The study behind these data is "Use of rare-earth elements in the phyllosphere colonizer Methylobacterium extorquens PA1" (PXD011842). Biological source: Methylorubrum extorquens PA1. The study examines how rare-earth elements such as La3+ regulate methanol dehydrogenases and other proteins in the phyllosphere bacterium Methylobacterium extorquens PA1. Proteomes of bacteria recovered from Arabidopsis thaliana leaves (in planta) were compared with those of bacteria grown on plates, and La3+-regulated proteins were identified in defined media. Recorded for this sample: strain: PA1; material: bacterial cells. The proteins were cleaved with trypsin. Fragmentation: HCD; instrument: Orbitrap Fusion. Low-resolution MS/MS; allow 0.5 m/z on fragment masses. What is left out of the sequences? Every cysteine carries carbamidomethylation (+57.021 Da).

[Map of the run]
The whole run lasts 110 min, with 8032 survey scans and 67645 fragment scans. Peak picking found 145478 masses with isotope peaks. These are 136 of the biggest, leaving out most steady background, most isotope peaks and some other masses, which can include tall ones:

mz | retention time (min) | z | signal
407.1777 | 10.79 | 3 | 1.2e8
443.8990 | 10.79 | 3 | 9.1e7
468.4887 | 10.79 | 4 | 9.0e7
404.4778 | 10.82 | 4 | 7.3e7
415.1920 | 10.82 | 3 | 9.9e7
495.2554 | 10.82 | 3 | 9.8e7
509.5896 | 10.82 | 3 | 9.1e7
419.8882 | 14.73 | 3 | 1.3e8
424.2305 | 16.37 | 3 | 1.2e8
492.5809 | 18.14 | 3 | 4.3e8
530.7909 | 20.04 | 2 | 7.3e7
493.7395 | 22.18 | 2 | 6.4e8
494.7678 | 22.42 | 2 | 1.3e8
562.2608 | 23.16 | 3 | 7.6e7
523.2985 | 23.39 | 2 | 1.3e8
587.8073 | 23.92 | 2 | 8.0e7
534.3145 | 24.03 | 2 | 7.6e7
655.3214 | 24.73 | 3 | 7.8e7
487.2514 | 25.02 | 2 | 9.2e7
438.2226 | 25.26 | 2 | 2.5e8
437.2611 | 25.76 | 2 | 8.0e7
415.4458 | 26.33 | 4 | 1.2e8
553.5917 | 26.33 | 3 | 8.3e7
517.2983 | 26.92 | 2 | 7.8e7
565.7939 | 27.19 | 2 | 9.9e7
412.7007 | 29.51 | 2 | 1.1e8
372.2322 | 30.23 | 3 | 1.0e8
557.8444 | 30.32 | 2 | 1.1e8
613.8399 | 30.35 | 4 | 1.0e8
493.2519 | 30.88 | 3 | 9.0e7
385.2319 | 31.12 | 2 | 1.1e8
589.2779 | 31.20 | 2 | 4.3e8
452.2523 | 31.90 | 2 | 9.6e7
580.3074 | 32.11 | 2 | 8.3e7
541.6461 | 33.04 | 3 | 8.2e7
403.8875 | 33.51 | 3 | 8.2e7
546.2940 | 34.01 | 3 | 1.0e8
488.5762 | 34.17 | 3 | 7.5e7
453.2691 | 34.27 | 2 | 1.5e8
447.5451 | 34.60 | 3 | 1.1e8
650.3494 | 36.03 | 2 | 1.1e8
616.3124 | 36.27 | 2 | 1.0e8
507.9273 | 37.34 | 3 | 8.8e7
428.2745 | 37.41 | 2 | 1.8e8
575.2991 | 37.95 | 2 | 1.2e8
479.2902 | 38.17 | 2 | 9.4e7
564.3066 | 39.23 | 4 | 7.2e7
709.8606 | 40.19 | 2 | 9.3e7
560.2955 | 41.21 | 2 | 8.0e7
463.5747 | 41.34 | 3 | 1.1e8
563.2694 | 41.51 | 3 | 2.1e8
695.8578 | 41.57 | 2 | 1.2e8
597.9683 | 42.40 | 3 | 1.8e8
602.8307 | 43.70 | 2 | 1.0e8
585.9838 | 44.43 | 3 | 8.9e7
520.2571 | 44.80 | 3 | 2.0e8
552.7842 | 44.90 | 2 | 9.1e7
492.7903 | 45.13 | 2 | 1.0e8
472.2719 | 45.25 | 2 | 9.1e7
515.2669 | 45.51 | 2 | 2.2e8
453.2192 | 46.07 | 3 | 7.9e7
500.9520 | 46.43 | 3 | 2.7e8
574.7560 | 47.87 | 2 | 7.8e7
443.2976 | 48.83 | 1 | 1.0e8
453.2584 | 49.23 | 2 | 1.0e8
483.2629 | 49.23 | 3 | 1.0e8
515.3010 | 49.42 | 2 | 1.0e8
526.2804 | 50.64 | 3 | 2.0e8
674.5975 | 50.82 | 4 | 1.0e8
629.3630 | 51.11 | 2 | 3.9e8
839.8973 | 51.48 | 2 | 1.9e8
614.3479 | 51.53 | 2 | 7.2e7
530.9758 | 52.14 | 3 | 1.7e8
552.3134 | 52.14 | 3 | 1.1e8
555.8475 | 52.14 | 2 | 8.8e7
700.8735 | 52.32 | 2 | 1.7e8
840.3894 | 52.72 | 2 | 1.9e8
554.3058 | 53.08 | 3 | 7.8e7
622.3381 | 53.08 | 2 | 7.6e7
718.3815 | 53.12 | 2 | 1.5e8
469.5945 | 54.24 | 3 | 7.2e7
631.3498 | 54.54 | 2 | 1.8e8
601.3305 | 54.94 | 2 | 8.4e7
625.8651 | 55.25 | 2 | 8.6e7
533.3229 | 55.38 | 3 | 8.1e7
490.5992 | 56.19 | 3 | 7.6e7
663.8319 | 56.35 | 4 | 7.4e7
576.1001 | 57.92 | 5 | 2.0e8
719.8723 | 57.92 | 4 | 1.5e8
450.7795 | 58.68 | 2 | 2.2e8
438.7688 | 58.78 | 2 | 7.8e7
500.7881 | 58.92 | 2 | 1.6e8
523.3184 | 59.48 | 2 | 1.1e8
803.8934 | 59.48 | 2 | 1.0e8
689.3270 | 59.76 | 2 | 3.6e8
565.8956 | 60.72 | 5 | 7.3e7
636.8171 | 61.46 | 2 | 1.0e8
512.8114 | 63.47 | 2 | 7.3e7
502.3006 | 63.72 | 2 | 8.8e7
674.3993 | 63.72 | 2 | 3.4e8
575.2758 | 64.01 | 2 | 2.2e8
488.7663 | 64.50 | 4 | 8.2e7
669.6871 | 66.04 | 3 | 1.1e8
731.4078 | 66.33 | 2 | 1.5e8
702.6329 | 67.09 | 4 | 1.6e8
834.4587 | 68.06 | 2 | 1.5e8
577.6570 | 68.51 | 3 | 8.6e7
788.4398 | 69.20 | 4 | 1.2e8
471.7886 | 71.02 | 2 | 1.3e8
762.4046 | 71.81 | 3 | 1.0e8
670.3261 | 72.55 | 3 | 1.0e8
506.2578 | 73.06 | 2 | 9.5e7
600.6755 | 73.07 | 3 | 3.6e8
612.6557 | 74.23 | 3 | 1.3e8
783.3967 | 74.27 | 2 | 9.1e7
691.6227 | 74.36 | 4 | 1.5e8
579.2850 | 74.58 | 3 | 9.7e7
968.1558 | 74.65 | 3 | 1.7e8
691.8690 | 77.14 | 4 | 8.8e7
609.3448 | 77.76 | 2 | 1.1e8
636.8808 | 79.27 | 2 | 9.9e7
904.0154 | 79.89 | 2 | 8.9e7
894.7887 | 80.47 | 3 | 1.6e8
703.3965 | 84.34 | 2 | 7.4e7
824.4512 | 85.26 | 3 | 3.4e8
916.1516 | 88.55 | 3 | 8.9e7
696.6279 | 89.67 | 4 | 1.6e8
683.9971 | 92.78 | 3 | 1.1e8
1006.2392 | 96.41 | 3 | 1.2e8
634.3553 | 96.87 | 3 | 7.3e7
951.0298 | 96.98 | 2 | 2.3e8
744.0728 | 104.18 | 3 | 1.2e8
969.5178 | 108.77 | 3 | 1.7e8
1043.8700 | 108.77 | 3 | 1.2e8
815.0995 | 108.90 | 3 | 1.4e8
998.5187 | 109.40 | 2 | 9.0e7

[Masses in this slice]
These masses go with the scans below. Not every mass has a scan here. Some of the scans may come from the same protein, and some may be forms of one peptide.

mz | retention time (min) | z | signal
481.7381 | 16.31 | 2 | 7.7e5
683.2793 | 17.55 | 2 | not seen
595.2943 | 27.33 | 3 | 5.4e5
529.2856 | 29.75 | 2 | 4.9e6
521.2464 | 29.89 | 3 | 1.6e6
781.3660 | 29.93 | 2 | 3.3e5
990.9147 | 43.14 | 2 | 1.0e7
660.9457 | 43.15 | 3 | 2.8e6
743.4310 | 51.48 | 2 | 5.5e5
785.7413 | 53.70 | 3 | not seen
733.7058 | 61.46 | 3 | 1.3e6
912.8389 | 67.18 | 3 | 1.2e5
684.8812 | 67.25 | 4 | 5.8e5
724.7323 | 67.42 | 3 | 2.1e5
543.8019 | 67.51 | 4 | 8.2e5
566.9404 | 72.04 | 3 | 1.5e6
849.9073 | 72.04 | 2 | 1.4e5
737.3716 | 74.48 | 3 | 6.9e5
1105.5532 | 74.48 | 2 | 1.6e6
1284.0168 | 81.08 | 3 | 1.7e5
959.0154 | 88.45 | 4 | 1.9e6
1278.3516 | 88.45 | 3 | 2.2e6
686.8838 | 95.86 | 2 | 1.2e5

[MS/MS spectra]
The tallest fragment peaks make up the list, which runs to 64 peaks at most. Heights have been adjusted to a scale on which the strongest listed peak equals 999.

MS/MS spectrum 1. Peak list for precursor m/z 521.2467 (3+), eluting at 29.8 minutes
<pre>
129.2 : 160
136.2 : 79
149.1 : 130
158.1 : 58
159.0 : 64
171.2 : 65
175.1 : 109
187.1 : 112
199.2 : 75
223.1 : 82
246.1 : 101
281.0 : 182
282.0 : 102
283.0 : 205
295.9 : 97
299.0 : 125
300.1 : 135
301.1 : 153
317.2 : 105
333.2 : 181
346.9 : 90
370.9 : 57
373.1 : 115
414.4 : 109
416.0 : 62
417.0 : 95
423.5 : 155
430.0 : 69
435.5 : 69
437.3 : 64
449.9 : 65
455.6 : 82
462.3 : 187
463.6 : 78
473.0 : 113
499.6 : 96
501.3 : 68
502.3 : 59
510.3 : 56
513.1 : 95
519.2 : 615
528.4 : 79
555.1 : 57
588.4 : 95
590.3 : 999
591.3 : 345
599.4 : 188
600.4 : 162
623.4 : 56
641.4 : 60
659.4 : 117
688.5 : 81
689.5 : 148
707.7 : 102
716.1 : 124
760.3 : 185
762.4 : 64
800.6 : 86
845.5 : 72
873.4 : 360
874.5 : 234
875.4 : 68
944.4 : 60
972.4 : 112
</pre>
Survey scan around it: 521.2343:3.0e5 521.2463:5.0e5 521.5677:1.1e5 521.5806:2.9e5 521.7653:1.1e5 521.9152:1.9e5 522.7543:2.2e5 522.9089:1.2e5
Marked peaks:
* 136.2 = Y immonium
* 158.1 = y1-NH3
* 159.0 = a2
* 175.1 = y1
* 187.1 = b2
* 246.1 = y2
* 295.9 = y6²⁺
* 317.2 = a4
* 333.2 = y3
* 437.3 = b8²⁺
* 462.3 = y4
* 501.3 = y5-H2O
* 519.2 = y5
* 590.3 = y6
* 591.3 = y6 iso1
* 688.5 = y13²⁺
* 689.5 = y7
* 760.3 = b7
* 873.4 = b8
* 874.5 = b8 iso1
* 972.4 = b9
Proposed peptides:
  GETGHYDIVAGESAR 0.99
From: 6,7-dimethyl-8-ribityllumazine synthase (ribH, A9VYV8, Methylorubrum extorquens)

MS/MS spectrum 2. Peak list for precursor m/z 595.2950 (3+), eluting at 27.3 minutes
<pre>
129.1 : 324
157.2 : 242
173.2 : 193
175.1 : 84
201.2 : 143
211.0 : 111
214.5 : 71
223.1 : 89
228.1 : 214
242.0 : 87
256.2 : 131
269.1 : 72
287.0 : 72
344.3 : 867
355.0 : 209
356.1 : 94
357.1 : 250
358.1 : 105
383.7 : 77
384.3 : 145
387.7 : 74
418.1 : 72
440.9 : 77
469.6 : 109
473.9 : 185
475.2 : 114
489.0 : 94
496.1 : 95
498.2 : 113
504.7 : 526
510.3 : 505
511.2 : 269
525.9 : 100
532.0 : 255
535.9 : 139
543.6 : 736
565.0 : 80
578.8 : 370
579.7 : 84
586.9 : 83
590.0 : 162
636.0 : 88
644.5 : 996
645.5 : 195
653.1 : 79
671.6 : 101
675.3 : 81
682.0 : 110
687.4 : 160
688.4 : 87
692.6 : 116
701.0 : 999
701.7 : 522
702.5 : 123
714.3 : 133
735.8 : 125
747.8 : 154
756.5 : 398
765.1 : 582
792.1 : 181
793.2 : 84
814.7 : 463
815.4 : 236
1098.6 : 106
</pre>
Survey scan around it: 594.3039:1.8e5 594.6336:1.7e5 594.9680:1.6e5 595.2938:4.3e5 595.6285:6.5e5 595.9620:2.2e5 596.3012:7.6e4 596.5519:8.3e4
Marked peaks:
* 129.1 = a2
* 175.1 = y1
* 228.1 = a3
* 256.2 = b3
* 344.3 = y6²⁺
* 383.7 = b7²⁺
* 473.9 = y4
* 510.3 = y9²⁺
* 543.6 = y14³⁺
* 578.8 = y10²⁺
* 644.5 = y11²⁺
* 687.4 = y6
* 688.4 = y6 iso1
* 701.0 = y12²⁺
* 765.1 = y13²⁺ or b7
* 814.7 = y14²⁺
Proposed peptides:
  GVVQIMHGCDGRPTTR 0.99
From: DUF1775 domain-containing protein (KEC54_08050, A0AAX3WMQ2, Methylorubrum extorquens)

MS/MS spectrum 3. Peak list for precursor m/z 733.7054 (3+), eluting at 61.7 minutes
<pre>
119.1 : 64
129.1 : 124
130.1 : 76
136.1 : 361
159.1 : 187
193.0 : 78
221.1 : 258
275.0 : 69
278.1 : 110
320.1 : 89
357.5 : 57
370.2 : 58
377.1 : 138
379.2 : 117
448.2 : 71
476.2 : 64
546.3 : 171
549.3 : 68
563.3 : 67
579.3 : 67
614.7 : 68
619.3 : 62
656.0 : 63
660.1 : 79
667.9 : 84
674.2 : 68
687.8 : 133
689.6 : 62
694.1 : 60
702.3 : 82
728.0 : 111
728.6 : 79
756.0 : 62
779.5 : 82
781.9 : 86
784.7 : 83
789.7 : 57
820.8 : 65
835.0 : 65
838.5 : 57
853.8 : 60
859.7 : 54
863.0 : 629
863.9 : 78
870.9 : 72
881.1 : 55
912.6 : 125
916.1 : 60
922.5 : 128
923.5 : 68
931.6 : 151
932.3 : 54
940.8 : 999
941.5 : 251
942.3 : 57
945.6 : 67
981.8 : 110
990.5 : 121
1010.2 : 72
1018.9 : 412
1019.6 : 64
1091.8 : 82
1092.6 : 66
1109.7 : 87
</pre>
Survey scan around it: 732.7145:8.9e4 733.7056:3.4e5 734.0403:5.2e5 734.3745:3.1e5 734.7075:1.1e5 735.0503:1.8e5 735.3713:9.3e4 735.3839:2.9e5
Marked peaks:
* 129.1 = y1-H2O
* 136.1 = Y immonium
* 159.1 = W immonium
* 193.0 = a2
* 221.1 = b2
* 278.1 = y2
* 320.1 = b3
* 377.1 = b4
* 379.2 = y3
* 448.2 = a5
* 476.2 = b5
* 579.3 = y5
* 667.9 = b13²⁺
* 687.8 = b14-NH3²⁺ or b14-H2O²⁺
* 728.0 = precursor-H2O³⁺
* 756.0 = y14²⁺
* 922.5 = y9
* 923.5 = y9 iso1
* 931.6 = y18-H2O²⁺
* 940.8 = y18²⁺
* 990.5 = b10
* 1018.9 = y20²⁺
Proposed peptides:
  YGVGVGRPGFTWGGTQTVTMK 0.99
From: L,D-transpeptidase (KEC54_14920, A0A2N9AQX6, Methylorubrum extorquens)

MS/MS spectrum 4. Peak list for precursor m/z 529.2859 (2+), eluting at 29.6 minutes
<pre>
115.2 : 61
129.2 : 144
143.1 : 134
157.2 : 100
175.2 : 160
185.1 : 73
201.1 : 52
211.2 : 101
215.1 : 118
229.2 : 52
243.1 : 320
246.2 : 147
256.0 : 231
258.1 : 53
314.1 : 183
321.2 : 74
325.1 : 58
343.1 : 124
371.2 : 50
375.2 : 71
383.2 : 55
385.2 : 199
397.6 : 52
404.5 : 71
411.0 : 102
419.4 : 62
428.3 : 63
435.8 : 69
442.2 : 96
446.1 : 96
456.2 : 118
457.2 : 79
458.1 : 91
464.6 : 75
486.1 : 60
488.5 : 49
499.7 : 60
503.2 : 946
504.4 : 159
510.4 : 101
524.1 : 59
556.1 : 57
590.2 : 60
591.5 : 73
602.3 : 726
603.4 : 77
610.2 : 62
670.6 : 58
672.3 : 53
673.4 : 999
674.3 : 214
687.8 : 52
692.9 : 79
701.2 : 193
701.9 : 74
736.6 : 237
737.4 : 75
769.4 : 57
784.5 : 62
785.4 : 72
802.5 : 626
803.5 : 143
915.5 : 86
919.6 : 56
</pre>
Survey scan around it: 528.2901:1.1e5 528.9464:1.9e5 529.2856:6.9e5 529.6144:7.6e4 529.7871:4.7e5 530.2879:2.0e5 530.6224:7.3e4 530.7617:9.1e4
Marked peaks:
* 143.1 = b2
* 157.2 = y1-H2O
* 175.2 = y1
* 243.1 = y5-H2O²⁺
* 246.2 = y2
* 256.0 = b3
* 375.2 = y3
* 385.2 = b4
* 446.1 = y4
* 456.2 = b5
* 486.1 = y5-NH3
* 503.2 = y5
* 504.4 = y5 iso1
* 602.3 = y6
* 603.4 = y6 iso1
* 673.4 = y7
* 674.3 = y7 iso1
* 785.4 = y8-NH3
* 802.5 = y8
* 803.5 = y8 iso1
* 915.5 = y9
Proposed peptides:
  AAIEAVGAEAR 0.99
From: 6,7-dimethyl-8-ribityllumazine synthase (ribH, A9VYV8, Methylorubrum extorquens)

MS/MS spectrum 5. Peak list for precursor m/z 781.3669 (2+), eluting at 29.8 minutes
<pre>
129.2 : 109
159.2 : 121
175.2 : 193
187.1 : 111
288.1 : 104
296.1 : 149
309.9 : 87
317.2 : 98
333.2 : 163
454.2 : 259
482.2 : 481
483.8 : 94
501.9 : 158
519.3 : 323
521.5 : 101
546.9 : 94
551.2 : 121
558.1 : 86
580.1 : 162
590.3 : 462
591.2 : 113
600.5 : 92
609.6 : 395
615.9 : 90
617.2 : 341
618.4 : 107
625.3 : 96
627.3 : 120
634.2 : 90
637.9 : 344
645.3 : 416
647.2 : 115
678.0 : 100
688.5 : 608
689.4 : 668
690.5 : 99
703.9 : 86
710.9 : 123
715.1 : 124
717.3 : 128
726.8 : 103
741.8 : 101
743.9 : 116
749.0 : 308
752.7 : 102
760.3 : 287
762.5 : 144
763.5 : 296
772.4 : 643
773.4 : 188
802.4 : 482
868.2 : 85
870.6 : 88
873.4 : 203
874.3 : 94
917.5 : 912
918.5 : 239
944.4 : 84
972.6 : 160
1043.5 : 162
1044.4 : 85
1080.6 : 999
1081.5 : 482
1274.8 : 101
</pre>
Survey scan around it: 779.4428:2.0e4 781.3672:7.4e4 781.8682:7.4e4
The same neutral mass as scan 1, at another charge and at about the same time. The peaks in common include that scan's b8, b9, y1, y3, y5, y6, y7 and y13²⁺.
Marked peaks:
* 159.2 = a2
* 175.2 = y1
* 187.1 = b2
* 288.1 = b3
* 317.2 = a4
* 333.2 = y3
* 454.2 = a5
* 482.2 = b5
* 519.3 = y5
* 590.3 = y6
* 591.2 = y6 iso1
* 609.6 = y11²⁺
* 627.3 = b6-H2O
* 637.9 = y12²⁺
* 645.3 = b6
* 688.5 = y13²⁺
* 689.4 = y7
* 690.5 = y7 iso1
* 760.3 = b7
* 772.4 = precursor-H2O²⁺
* 802.4 = y8
* 873.4 = b8
* 874.3 = b8 iso1
* 917.5 = y9
* 918.5 = y9 iso1
* 944.4 = a9
* 972.6 = b9
* 1043.5 = b10
* 1044.4 = b10 iso1
* 1080.6 = y10
* 1081.5 = y10 iso1
* 1274.8 = y12
Proposed peptides:
  GETGHYDIVAGESAR 0.99
From: 6,7-dimethyl-8-ribityllumazine synthase (ribH, A9VYV8, Methylorubrum extorquens)

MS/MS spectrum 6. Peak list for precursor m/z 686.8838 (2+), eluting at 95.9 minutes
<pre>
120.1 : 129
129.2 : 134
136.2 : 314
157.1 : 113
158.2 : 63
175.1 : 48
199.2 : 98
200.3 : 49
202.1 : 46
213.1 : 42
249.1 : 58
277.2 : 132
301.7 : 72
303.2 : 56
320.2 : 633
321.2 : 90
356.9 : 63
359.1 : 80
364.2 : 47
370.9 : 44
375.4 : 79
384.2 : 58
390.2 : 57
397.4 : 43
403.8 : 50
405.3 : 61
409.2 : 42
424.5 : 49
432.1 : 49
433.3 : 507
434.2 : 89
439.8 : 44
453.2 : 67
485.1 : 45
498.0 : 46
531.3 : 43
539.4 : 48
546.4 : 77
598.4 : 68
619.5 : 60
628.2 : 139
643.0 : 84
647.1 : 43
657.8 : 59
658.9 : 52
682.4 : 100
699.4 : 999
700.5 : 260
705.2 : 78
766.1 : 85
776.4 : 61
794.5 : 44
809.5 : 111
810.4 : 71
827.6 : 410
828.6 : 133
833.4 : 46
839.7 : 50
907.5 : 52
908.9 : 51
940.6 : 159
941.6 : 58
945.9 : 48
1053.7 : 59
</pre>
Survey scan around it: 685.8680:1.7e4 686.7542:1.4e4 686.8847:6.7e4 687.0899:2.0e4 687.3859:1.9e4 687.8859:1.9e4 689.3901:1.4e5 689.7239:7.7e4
Marked peaks:
* 129.2 = a1
* 136.2 = Y immonium
* 157.1 = b1
* 175.1 = y1
* 301.7 = y6²⁺
* 320.2 = b2
* 359.1 = y3
* 433.3 = b3
* 434.2 = b3 iso1
* 546.4 = b4
* 682.4 = y7-NH3
* 699.4 = y7
* 700.5 = y7 iso1
* 809.5 = y8-H2O
* 810.4 = y8-H2O iso1
* 827.6 = y8
* 940.6 = y9
* 941.6 = y9 iso1
* 1053.7 = y10
Proposed peptides:
  (+43.01)-LYLIQPGGEALR 0.85
From: L,D-transpeptidase (KEC54_14920, A0A2N9AQX6, Methylorubrum extorquens)

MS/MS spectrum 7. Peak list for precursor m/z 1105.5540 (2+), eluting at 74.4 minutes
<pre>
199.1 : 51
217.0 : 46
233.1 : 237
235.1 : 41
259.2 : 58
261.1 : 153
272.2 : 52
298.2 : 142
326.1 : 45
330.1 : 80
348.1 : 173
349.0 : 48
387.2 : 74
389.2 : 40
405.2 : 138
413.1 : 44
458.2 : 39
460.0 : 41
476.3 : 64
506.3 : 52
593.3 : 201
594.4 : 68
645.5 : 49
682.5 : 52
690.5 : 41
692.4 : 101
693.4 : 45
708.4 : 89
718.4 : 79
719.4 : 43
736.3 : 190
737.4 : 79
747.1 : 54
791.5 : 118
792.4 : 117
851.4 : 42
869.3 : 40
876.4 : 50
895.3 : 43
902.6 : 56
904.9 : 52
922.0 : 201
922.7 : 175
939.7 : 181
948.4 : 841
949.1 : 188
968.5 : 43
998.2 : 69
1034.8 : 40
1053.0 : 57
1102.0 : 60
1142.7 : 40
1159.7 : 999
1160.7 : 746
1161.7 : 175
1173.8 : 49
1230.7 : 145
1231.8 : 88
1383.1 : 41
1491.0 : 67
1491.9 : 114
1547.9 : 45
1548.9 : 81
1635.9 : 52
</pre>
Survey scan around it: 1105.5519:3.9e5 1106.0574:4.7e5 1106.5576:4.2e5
Marked peaks:
* 199.1 = b2-H2O
* 217.0 = b2
* 298.2 = b3-H2O
* 387.2 = y3-H2O
* 405.2 = y3
* 413.1 = b4
* 506.3 = y4
* 593.3 = y5
* 594.4 = y5 iso1
* 692.4 = y6
* 693.4 = y6 iso1
* 791.5 = y7
* 948.4 = y18²⁺
* 1142.7 = y11-NH3
* 1159.7 = y11
* 1160.7 = y11 iso1
* 1230.7 = y12
* 1231.8 = y12 iso1
* 1491.0 = y14
* 1547.9 = y15
Proposed peptides:
  DTVPYSGPYAPGTIVVSTTER 0.99
From: L,D-transpeptidase (KEC54_14920, A0A2N9AQX6, Methylorubrum extorquens)

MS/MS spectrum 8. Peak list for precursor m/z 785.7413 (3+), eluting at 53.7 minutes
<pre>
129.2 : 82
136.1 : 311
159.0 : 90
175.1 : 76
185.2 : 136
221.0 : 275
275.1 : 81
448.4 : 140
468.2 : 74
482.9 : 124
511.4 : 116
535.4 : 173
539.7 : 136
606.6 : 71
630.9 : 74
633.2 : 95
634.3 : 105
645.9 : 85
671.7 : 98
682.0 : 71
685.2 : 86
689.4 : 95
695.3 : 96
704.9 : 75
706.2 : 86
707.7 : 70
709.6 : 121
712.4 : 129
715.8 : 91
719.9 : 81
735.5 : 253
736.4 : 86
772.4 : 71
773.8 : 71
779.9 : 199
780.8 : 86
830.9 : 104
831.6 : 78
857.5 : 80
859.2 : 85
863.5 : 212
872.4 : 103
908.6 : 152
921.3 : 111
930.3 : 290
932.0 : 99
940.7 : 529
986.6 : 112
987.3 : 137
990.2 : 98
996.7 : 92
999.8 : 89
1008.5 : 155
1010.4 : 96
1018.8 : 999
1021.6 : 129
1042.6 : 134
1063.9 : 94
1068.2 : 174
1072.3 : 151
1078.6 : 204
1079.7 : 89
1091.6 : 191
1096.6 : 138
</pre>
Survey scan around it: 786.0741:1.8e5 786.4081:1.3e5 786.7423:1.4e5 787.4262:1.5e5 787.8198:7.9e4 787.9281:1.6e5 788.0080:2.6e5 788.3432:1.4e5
Against scan 3, the neutral mass is about 156.11 Da heavier. Moved by the same mass, divided by the ion's charge: scan 3's y3 to 535.4 (y4 here), y5 to 735.5 (y6 here), y9 to 1078.6 (y10 here), y18²⁺ to 1018.8 (y19²⁺ here), y20²⁺ to 1096.6 (y21²⁺ here).
Marked peaks:
* 136.1 = Y immonium
* 159.0 = W immonium
* 175.1 = y1
* 482.9 = y8²⁺
* 511.4 = y9²⁺
* 535.4 = y4
* 634.3 = y5
* 689.4 = b7
* 735.5 = y6
* 736.4 = y6 iso1
* 779.9 = precursor-H2O³⁺
* 863.5 = y7
* 940.7 = y17²⁺
* 990.2 = y18²⁺
* 1018.8 = y19²⁺
* 1021.6 = y9
* 1068.2 = y20²⁺
* 1078.6 = y10
* 1079.7 = y10 iso1
* 1091.6 = b11
* 1096.6 = y21²⁺
Proposed peptides:
  YGVGVGRPGFTWGGTQTVTMKR 0.99
From: L,D-transpeptidase (KEC54_14920, A0A2N9AQX6, Methylorubrum extorquens)

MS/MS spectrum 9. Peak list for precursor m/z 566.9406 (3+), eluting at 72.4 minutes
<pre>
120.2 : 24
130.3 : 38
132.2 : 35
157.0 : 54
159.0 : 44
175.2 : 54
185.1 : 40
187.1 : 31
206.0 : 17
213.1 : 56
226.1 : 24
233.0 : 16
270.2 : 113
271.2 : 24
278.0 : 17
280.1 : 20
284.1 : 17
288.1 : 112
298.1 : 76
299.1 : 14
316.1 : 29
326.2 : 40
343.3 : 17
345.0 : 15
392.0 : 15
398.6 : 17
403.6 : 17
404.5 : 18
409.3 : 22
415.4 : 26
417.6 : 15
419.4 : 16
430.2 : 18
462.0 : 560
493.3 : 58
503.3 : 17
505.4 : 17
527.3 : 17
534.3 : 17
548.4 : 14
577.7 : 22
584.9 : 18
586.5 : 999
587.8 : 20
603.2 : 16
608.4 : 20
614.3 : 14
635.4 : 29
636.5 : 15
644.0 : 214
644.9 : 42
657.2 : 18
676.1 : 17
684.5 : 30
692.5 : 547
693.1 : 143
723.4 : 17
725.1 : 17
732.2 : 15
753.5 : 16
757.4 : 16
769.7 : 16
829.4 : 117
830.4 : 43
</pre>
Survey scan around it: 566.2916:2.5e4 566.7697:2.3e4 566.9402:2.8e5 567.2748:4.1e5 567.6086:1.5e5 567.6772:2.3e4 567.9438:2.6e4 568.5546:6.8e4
Marked peaks:
* 157.0 = y1-H2O
* 159.0 = W immonium
* 175.2 = y1
* 270.2 = y2-H2O
* 288.1 = y2
* 298.1 = b2-H2O
* 316.1 = b2
* 415.4 = y7²⁺
* 462.0 = y11³⁺
* 493.3 = y8²⁺
* 586.5 = y9²⁺
* 635.4 = y5
* 636.5 = y5 iso1
* 644.0 = y10²⁺
* 692.5 = y11²⁺
* 829.4 = y7
* 830.4 = y7 iso1
Proposed peptides:
  EWPDWRPPSEMLR 0.99
From: L,D-transpeptidase (KEC54_14920, A0A2N9AQX6, Methylorubrum extorquens)

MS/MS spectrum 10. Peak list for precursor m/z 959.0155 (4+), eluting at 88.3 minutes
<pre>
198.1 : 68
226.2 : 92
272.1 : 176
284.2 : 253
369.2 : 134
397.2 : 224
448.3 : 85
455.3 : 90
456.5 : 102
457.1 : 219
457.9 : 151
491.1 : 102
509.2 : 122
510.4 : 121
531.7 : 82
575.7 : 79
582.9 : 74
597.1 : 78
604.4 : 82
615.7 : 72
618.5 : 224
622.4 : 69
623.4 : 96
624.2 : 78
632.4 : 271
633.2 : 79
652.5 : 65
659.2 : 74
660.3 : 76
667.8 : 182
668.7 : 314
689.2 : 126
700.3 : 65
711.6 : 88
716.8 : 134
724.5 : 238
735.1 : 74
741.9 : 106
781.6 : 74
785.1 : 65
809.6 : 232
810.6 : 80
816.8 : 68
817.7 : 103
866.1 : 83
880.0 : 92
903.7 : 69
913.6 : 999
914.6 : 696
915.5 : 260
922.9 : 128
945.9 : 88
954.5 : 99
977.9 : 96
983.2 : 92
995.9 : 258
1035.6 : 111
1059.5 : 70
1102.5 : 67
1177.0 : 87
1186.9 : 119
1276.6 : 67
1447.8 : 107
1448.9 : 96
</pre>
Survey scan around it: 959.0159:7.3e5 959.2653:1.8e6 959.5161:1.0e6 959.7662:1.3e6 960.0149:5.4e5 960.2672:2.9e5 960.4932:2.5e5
Marked peaks:
* 272.1 = y2
* 456.5 = y4
* 597.1 = b11²⁺
* 632.4 = b12²⁺
* 667.8 = b13²⁺
* 724.5 = b14²⁺
* 781.6 = a7
* 809.6 = b7
* 810.6 = b7 iso1
* 866.1 = b17²⁺
* 913.6 = y8
* 914.6 = y8 iso1
* 922.9 = b18²⁺
* 954.5 = precursor-H2O⁴⁺
* 995.9 = y20²⁺
* 1177.0 = b24²⁺
* 1447.8 = b14
* 1448.9 = b14 iso1
Proposed peptides:
  VRPQNTLPTANAALPADIPGAPADPLASTVPQMTAIPR 0.90
From: L,D-transpeptidase (KEC54_14920, A0A2N9AQX6, Methylorubrum extorquens)

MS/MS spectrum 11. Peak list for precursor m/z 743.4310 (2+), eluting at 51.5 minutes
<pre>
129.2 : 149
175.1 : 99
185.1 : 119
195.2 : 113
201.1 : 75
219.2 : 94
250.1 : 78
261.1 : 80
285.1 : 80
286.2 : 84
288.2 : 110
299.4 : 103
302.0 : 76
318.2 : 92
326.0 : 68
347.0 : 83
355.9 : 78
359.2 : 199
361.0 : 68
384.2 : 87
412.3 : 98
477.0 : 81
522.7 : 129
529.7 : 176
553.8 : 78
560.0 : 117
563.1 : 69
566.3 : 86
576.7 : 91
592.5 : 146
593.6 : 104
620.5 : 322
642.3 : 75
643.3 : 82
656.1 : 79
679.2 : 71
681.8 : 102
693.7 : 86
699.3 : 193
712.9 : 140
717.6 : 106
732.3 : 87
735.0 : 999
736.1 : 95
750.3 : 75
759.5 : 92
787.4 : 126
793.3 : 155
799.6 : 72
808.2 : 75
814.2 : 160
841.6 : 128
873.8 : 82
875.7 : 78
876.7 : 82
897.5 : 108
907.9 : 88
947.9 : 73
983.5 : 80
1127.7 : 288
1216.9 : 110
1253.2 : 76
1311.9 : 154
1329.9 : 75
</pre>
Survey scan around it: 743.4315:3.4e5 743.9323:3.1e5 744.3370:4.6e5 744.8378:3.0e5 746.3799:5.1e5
Compared with scan 6, this peptide measures about 113.09 Da heavier. Shared peaks include scan 6's y1, y3, y6²⁺ and y7.
Marked peaks:
* 129.2 = a1
* 175.1 = y1
* 288.2 = y2
* 302.0 = y6²⁺
* 359.2 = y3
* 642.3 = b5-NH3
* 699.3 = y7
* 787.4 = b6
* 1127.7 = b10
* 1216.9 = y11
* 1329.9 = y12
Proposed peptides:
  RLYLIQPGGEALR 0.98
From: L,D-transpeptidase (KEC54_14920, A0A2N9AQX6, Methylorubrum extorquens)

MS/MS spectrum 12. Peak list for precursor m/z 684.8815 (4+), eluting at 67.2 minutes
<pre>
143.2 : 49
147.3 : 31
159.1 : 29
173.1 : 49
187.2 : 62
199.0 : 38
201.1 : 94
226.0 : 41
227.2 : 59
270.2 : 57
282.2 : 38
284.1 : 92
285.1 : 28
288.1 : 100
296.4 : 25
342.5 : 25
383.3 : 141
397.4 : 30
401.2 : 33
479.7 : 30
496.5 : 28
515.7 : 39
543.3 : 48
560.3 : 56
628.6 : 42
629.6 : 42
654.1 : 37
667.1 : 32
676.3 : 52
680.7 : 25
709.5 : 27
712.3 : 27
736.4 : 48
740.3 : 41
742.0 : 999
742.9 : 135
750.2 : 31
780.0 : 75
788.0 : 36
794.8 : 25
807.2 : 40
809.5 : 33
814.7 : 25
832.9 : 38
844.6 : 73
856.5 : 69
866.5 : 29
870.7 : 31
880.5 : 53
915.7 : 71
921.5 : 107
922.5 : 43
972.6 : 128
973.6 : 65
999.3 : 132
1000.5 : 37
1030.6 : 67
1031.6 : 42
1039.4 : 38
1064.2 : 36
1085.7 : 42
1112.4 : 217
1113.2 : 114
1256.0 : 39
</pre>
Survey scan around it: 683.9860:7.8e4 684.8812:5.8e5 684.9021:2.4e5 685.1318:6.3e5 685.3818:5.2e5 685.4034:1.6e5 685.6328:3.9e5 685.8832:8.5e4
Marked peaks:
* 147.3 = y1
* 159.1 = W immonium
* 173.1 = a2
* 201.1 = b2
* 282.2 = b3-H2O
* 383.3 = b4-H2O
* 401.2 = b4
* 740.3 = b7
* 870.7 = y16²⁺
* 921.5 = y17²⁺
* 999.3 = y19²⁺
* 1030.6 = y9
* 1031.6 = y9 iso1
* 1112.4 = y21²⁺
Proposed peptides:
  ISVTIPEGVTGAKPMPKPGWTIETVK 0.90
From: DUF1775 domain-containing protein (KEC54_08050, A0AAX3WMQ2, Methylorubrum extorquens)

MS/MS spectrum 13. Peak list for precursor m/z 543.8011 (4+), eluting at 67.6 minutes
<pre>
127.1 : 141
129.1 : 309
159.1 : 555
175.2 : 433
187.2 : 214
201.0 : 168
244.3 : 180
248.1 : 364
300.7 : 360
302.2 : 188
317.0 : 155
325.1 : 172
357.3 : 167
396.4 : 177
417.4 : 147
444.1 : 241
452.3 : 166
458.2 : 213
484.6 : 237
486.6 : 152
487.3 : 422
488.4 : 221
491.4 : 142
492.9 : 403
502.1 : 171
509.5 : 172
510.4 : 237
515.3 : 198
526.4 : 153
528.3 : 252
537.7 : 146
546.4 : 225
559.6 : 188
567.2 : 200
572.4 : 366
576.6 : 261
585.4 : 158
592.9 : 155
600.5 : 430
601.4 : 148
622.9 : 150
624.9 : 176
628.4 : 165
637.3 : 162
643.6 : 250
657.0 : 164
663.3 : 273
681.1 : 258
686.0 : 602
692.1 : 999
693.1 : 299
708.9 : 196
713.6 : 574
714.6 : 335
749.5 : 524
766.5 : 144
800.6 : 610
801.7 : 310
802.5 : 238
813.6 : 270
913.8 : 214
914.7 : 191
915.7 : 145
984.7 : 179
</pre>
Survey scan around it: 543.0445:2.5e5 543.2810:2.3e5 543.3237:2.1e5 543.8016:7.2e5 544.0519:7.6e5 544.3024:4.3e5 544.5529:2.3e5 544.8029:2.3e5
Marked peaks:
* 159.1 = a2
* 175.2 = y1
* 187.2 = b2
* 244.3 = y4²⁺
* 300.7 = y5²⁺
* 302.2 = b3
* 357.3 = y6²⁺
* 487.3 = y4
* 492.9 = y9²⁺
* 559.6 = b12²⁺
* 592.9 = y11²⁺
* 600.5 = y5
* 601.4 = y5 iso1
* 628.4 = y12²⁺
* 692.1 = y21³⁺ or y14²⁺
* 713.6 = y6
* 714.6 = y6 iso1
* 749.5 = y16²⁺
* 800.6 = y7
* 801.7 = y7 iso1
* 813.6 = y17²⁺
* 913.8 = y8
* 984.7 = y9
Proposed peptides:
  VSDMNKGGGAAEAALSLLAIKR 0.99
From: 6,7-dimethyl-8-ribityllumazine synthase (ribH, A9VYV8, Methylorubrum extorquens)

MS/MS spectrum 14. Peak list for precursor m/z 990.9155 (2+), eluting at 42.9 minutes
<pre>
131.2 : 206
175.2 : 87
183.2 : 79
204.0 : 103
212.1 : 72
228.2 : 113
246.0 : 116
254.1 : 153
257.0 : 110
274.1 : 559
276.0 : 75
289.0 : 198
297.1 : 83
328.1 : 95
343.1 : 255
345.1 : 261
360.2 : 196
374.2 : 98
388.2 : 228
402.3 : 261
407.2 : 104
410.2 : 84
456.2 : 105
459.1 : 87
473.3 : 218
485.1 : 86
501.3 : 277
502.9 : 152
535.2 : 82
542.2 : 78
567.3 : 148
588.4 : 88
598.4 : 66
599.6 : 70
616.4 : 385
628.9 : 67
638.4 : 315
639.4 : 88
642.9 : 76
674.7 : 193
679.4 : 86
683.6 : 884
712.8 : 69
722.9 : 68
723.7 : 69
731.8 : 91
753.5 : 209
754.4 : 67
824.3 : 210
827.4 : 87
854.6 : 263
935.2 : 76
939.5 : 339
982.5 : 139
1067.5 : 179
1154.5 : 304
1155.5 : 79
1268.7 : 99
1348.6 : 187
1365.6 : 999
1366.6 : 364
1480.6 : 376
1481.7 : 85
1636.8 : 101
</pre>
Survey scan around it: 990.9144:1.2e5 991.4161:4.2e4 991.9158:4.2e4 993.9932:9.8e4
Marked peaks:
* 175.2 = y1
* 246.0 = a2
* 274.1 = b2
* 276.0 = y2
* 345.1 = b3
* 374.2 = a4
* 402.3 = b4
* 407.2 = y3
* 473.3 = a5
* 501.3 = b5
* 567.3 = y4
* 588.4 = a6
* 598.4 = b6-H2O
* 616.4 = b6
* 638.4 = y5
* 639.4 = y5 iso1
* 683.6 = y12²⁺
* 753.5 = y6
* 754.4 = y6 iso1
* 824.3 = y7
* 827.4 = b8
* 854.6 = y16²⁺
* 939.5 = y8
* 1067.5 = y9
* 1154.5 = y10
* 1155.5 = y10 iso1
* 1268.7 = y11
* 1348.6 = y12-NH3
* 1365.6 = y12
* 1366.6 = y12 iso1
* 1480.6 = y13
* 1481.7 = y13 iso1
* 1636.8 = y15
Proposed peptides:
  LCAGVDPNSQDADACMTR 0.99
From: 3',5'-cyclic-nucleotide phosphodiesterase (KEC54_04695, A0A1P8QJZ2, Methylorubrum extorquens)

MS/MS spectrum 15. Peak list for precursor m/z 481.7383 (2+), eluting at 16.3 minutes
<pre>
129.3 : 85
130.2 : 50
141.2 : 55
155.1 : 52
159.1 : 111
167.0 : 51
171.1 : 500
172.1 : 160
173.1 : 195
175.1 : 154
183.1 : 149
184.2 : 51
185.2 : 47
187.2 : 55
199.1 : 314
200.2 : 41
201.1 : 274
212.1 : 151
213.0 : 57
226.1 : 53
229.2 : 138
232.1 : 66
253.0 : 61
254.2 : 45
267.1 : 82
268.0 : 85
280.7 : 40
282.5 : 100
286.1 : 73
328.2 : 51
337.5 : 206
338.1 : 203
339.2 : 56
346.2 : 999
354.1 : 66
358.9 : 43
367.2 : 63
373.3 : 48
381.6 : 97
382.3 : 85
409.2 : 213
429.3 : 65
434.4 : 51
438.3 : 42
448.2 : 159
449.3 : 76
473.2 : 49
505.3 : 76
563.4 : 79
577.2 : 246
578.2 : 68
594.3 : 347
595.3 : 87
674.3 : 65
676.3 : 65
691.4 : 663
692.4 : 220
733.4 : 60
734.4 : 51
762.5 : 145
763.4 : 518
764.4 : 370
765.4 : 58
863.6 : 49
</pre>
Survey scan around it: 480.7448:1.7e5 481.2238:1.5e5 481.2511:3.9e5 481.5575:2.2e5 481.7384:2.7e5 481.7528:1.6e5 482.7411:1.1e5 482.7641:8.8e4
Marked peaks:
* 173.1 = a2
* 175.1 = y1
* 183.1 = b2-H2O
* 201.1 = b2
* 338.1 = y2
* 346.2 = y6²⁺
* 409.2 = y3
* 577.2 = y5-NH3
* 578.2 = y5-NH3 iso1
* 594.3 = y5
* 595.3 = y5 iso1
* 674.3 = y6-NH3
* 691.4 = y6
* 692.4 = y6 iso1
* 762.5 = y7
Proposed peptides:
  EAAPNAAYR 0.99
From: DUF1775 domain-containing protein (KEC54_08050, A0AAX3WMQ2, Methylorubrum extorquens)

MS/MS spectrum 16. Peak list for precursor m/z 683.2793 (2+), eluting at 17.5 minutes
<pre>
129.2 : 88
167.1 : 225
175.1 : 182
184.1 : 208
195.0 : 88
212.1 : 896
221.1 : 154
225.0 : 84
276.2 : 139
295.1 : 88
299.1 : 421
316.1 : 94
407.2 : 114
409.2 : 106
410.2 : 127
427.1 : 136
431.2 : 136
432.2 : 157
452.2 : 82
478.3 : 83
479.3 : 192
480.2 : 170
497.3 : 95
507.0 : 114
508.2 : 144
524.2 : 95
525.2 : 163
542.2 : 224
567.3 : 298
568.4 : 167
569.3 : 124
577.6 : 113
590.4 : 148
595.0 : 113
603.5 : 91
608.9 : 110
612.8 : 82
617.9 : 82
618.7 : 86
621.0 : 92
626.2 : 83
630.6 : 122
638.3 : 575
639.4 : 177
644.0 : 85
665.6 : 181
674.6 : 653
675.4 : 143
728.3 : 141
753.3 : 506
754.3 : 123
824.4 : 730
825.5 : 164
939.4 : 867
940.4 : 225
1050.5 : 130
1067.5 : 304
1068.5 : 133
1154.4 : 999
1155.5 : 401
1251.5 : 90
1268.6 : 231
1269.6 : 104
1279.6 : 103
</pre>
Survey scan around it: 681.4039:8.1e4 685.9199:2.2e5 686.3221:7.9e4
Compared with scan 14, this peptide measures about 615.27 Da lighter. Shared peaks include scan 14's y4, y5, y6, y7, y8, y9, y10 and y11. Moved by the same mass: scan 14's b8 to 212.1 (b2 here).
Marked peaks:
* 175.1 = y1
* 184.1 = a2
* 195.0 = b2-NH3
* 212.1 = b2
* 276.2 = y2
* 299.1 = b3
* 407.2 = y3
* 409.2 = b4-H2O
* 410.2 = b4-NH3
* 427.1 = b4
* 524.2 = b5-H2O
* 525.2 = b5-NH3
* 542.2 = b5
* 567.3 = y4
* 638.3 = y5
* 639.4 = y5 iso1
* 674.6 = precursor-H2O²⁺
* 728.3 = b7
* 753.3 = y6
* 754.3 = y6 iso1
* 824.4 = y7
* 825.5 = y7 iso1
* 939.4 = y8
* 940.4 = y8 iso1
* 1067.5 = y9
* 1068.5 = y9 iso1
* 1154.4 = y10
* 1155.5 = y10 iso1
* 1251.5 = y11-NH3
* 1268.6 = y11
* 1269.6 = y11 iso1
Proposed peptides:
  PNSQDADACMTR 0.99
From: 3',5'-cyclic-nucleotide phosphodiesterase (KEC54_04695, A0A1P8QJZ2, Methylorubrum extorquens)

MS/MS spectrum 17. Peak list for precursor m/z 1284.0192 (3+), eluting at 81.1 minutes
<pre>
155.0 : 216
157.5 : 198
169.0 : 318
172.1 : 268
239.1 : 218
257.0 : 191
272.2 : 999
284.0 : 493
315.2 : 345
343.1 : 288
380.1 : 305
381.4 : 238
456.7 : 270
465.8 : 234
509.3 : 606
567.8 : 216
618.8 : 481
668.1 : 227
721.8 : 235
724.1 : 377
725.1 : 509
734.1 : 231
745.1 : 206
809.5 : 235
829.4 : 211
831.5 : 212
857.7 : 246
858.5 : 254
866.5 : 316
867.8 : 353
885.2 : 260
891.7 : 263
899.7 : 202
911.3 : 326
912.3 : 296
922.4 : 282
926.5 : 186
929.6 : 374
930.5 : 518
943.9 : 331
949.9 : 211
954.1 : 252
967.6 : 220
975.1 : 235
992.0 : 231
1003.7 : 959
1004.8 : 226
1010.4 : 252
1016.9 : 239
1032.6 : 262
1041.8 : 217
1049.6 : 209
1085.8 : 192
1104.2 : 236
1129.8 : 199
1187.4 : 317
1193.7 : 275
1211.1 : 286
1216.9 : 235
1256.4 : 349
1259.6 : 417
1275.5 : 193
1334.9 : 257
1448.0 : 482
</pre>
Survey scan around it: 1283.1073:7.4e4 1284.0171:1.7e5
Marked peaks:
* 272.2 = y2
* 668.1 = b13²⁺
* 809.5 = b7
* 929.6 = y8
* 1003.7 = y20²⁺
* 1129.8 = y10
* 1216.9 = y11 or b25-NH3²⁺
* 1334.9 = b13
* 1448.0 = b14
Proposed peptides:
  VRPQNTLPTANAALPADIPGAPADPLASTVPQM(+15.99)TAIPR isolated at M+1 0.90
From: L,D-transpeptidase (KEC54_14920, A0A2N9AQX6, Methylorubrum extorquens)

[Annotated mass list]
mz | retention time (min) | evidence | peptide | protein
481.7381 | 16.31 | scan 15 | EAAPNAAYR | DUF1775 domain-containing protein (A0AAX3WMQ2)
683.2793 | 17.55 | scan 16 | PNSQDADACMTR | 3',5'-cyclic-nucleotide phosphodiesterase (A0A1P8QJZ2)
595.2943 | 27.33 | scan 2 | GVVQIMHGCDGRPTTR | DUF1775 domain-containing protein (A0AAX3WMQ2)
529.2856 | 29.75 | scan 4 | AAIEAVGAEAR | ribH
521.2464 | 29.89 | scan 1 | GETGHYDIVAGESAR | ribH
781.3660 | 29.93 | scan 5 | GETGHYDIVAGESAR | ribH
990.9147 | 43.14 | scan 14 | LCAGVDPNSQDADACMTR | 3',5'-cyclic-nucleotide phosphodiesterase (A0A1P8QJZ2)
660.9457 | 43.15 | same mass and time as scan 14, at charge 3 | LCAGVDPNSQDADACMTR | 3',5'-cyclic-nucleotide phosphodiesterase (A0A1P8QJZ2)
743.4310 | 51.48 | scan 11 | RLYLIQPGGEALR | L,D-transpeptidase (A0A2N9AQX6)
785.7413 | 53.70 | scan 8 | YGVGVGRPGFTWGGTQTVTMKR | L,D-transpeptidase (A0A2N9AQX6)
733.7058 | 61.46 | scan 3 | YGVGVGRPGFTWGGTQTVTMK | L,D-transpeptidase (A0A2N9AQX6)
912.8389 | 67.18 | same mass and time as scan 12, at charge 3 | ISVTIPEGVTGAKPMPKPGWTIETVK | DUF1775 domain-containing protein (A0AAX3WMQ2)
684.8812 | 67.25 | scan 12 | ISVTIPEGVTGAKPMPKPGWTIETVK | DUF1775 domain-containing protein (A0AAX3WMQ2)
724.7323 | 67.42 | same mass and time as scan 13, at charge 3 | VSDMNKGGGAAEAALSLLAIKR | ribH
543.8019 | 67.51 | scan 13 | VSDMNKGGGAAEAALSLLAIKR | ribH
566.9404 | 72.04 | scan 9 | EWPDWRPPSEMLR | L,D-transpeptidase (A0A2N9AQX6)
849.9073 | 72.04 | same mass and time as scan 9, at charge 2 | EWPDWRPPSEMLR | L,D-transpeptidase (A0A2N9AQX6)
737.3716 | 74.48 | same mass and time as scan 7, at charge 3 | DTVPYSGPYAPGTIVVSTTER | L,D-transpeptidase (A0A2N9AQX6)
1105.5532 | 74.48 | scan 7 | DTVPYSGPYAPGTIVVSTTER | L,D-transpeptidase (A0A2N9AQX6)
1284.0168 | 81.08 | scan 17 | VRPQNTLPTANAALPADIPGAPADPLASTVPQM(+15.99)TAIPR isolated at M+1 | L,D-transpeptidase (A0A2N9AQX6)
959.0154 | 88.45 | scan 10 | VRPQNTLPTANAALPADIPGAPADPLASTVPQMTAIPR | L,D-transpeptidase (A0A2N9AQX6)
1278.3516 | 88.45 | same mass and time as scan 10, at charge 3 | VRPQNTLPTANAALPADIPGAPADPLASTVPQMTAIPR | L,D-transpeptidase (A0A2N9AQX6)
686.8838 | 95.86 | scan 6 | (+43.01)-LYLIQPGGEALR | L,D-transpeptidase (A0A2N9AQX6)

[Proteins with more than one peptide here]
- Scans 1, 4, 5 and 13: 3 peptides of 6,7-dimethyl-8-ribityllumazine synthase (ribH, A9VYV8, Methylorubrum extorquens). These scans cover residues 48-58, 98-112 and 144-165 of its 173 residues.
- Scans 2, 12 and 15: 3 peptides of DUF1775 domain-containing protein (KEC54_08050, A0AAX3WMQ2, Methylorubrum extorquens). These scans cover residues 45-95 of its 362 residues.
- Scans 3, 6, 7, 8, 9, 10, 11 and 17: 7 peptides of L,D-transpeptidase (KEC54_14920, A0A2N9AQX6, Methylorubrum extorquens). These scans cover residues 43-149 of its 222 residues.
- Scans 14 and 16: 2 peptides of 3',5'-cyclic-nucleotide phosphodiesterase (KEC54_04695, A0A1P8QJZ2, Methylorubrum extorquens). These scans cover residues 55-72 of its 102 residues.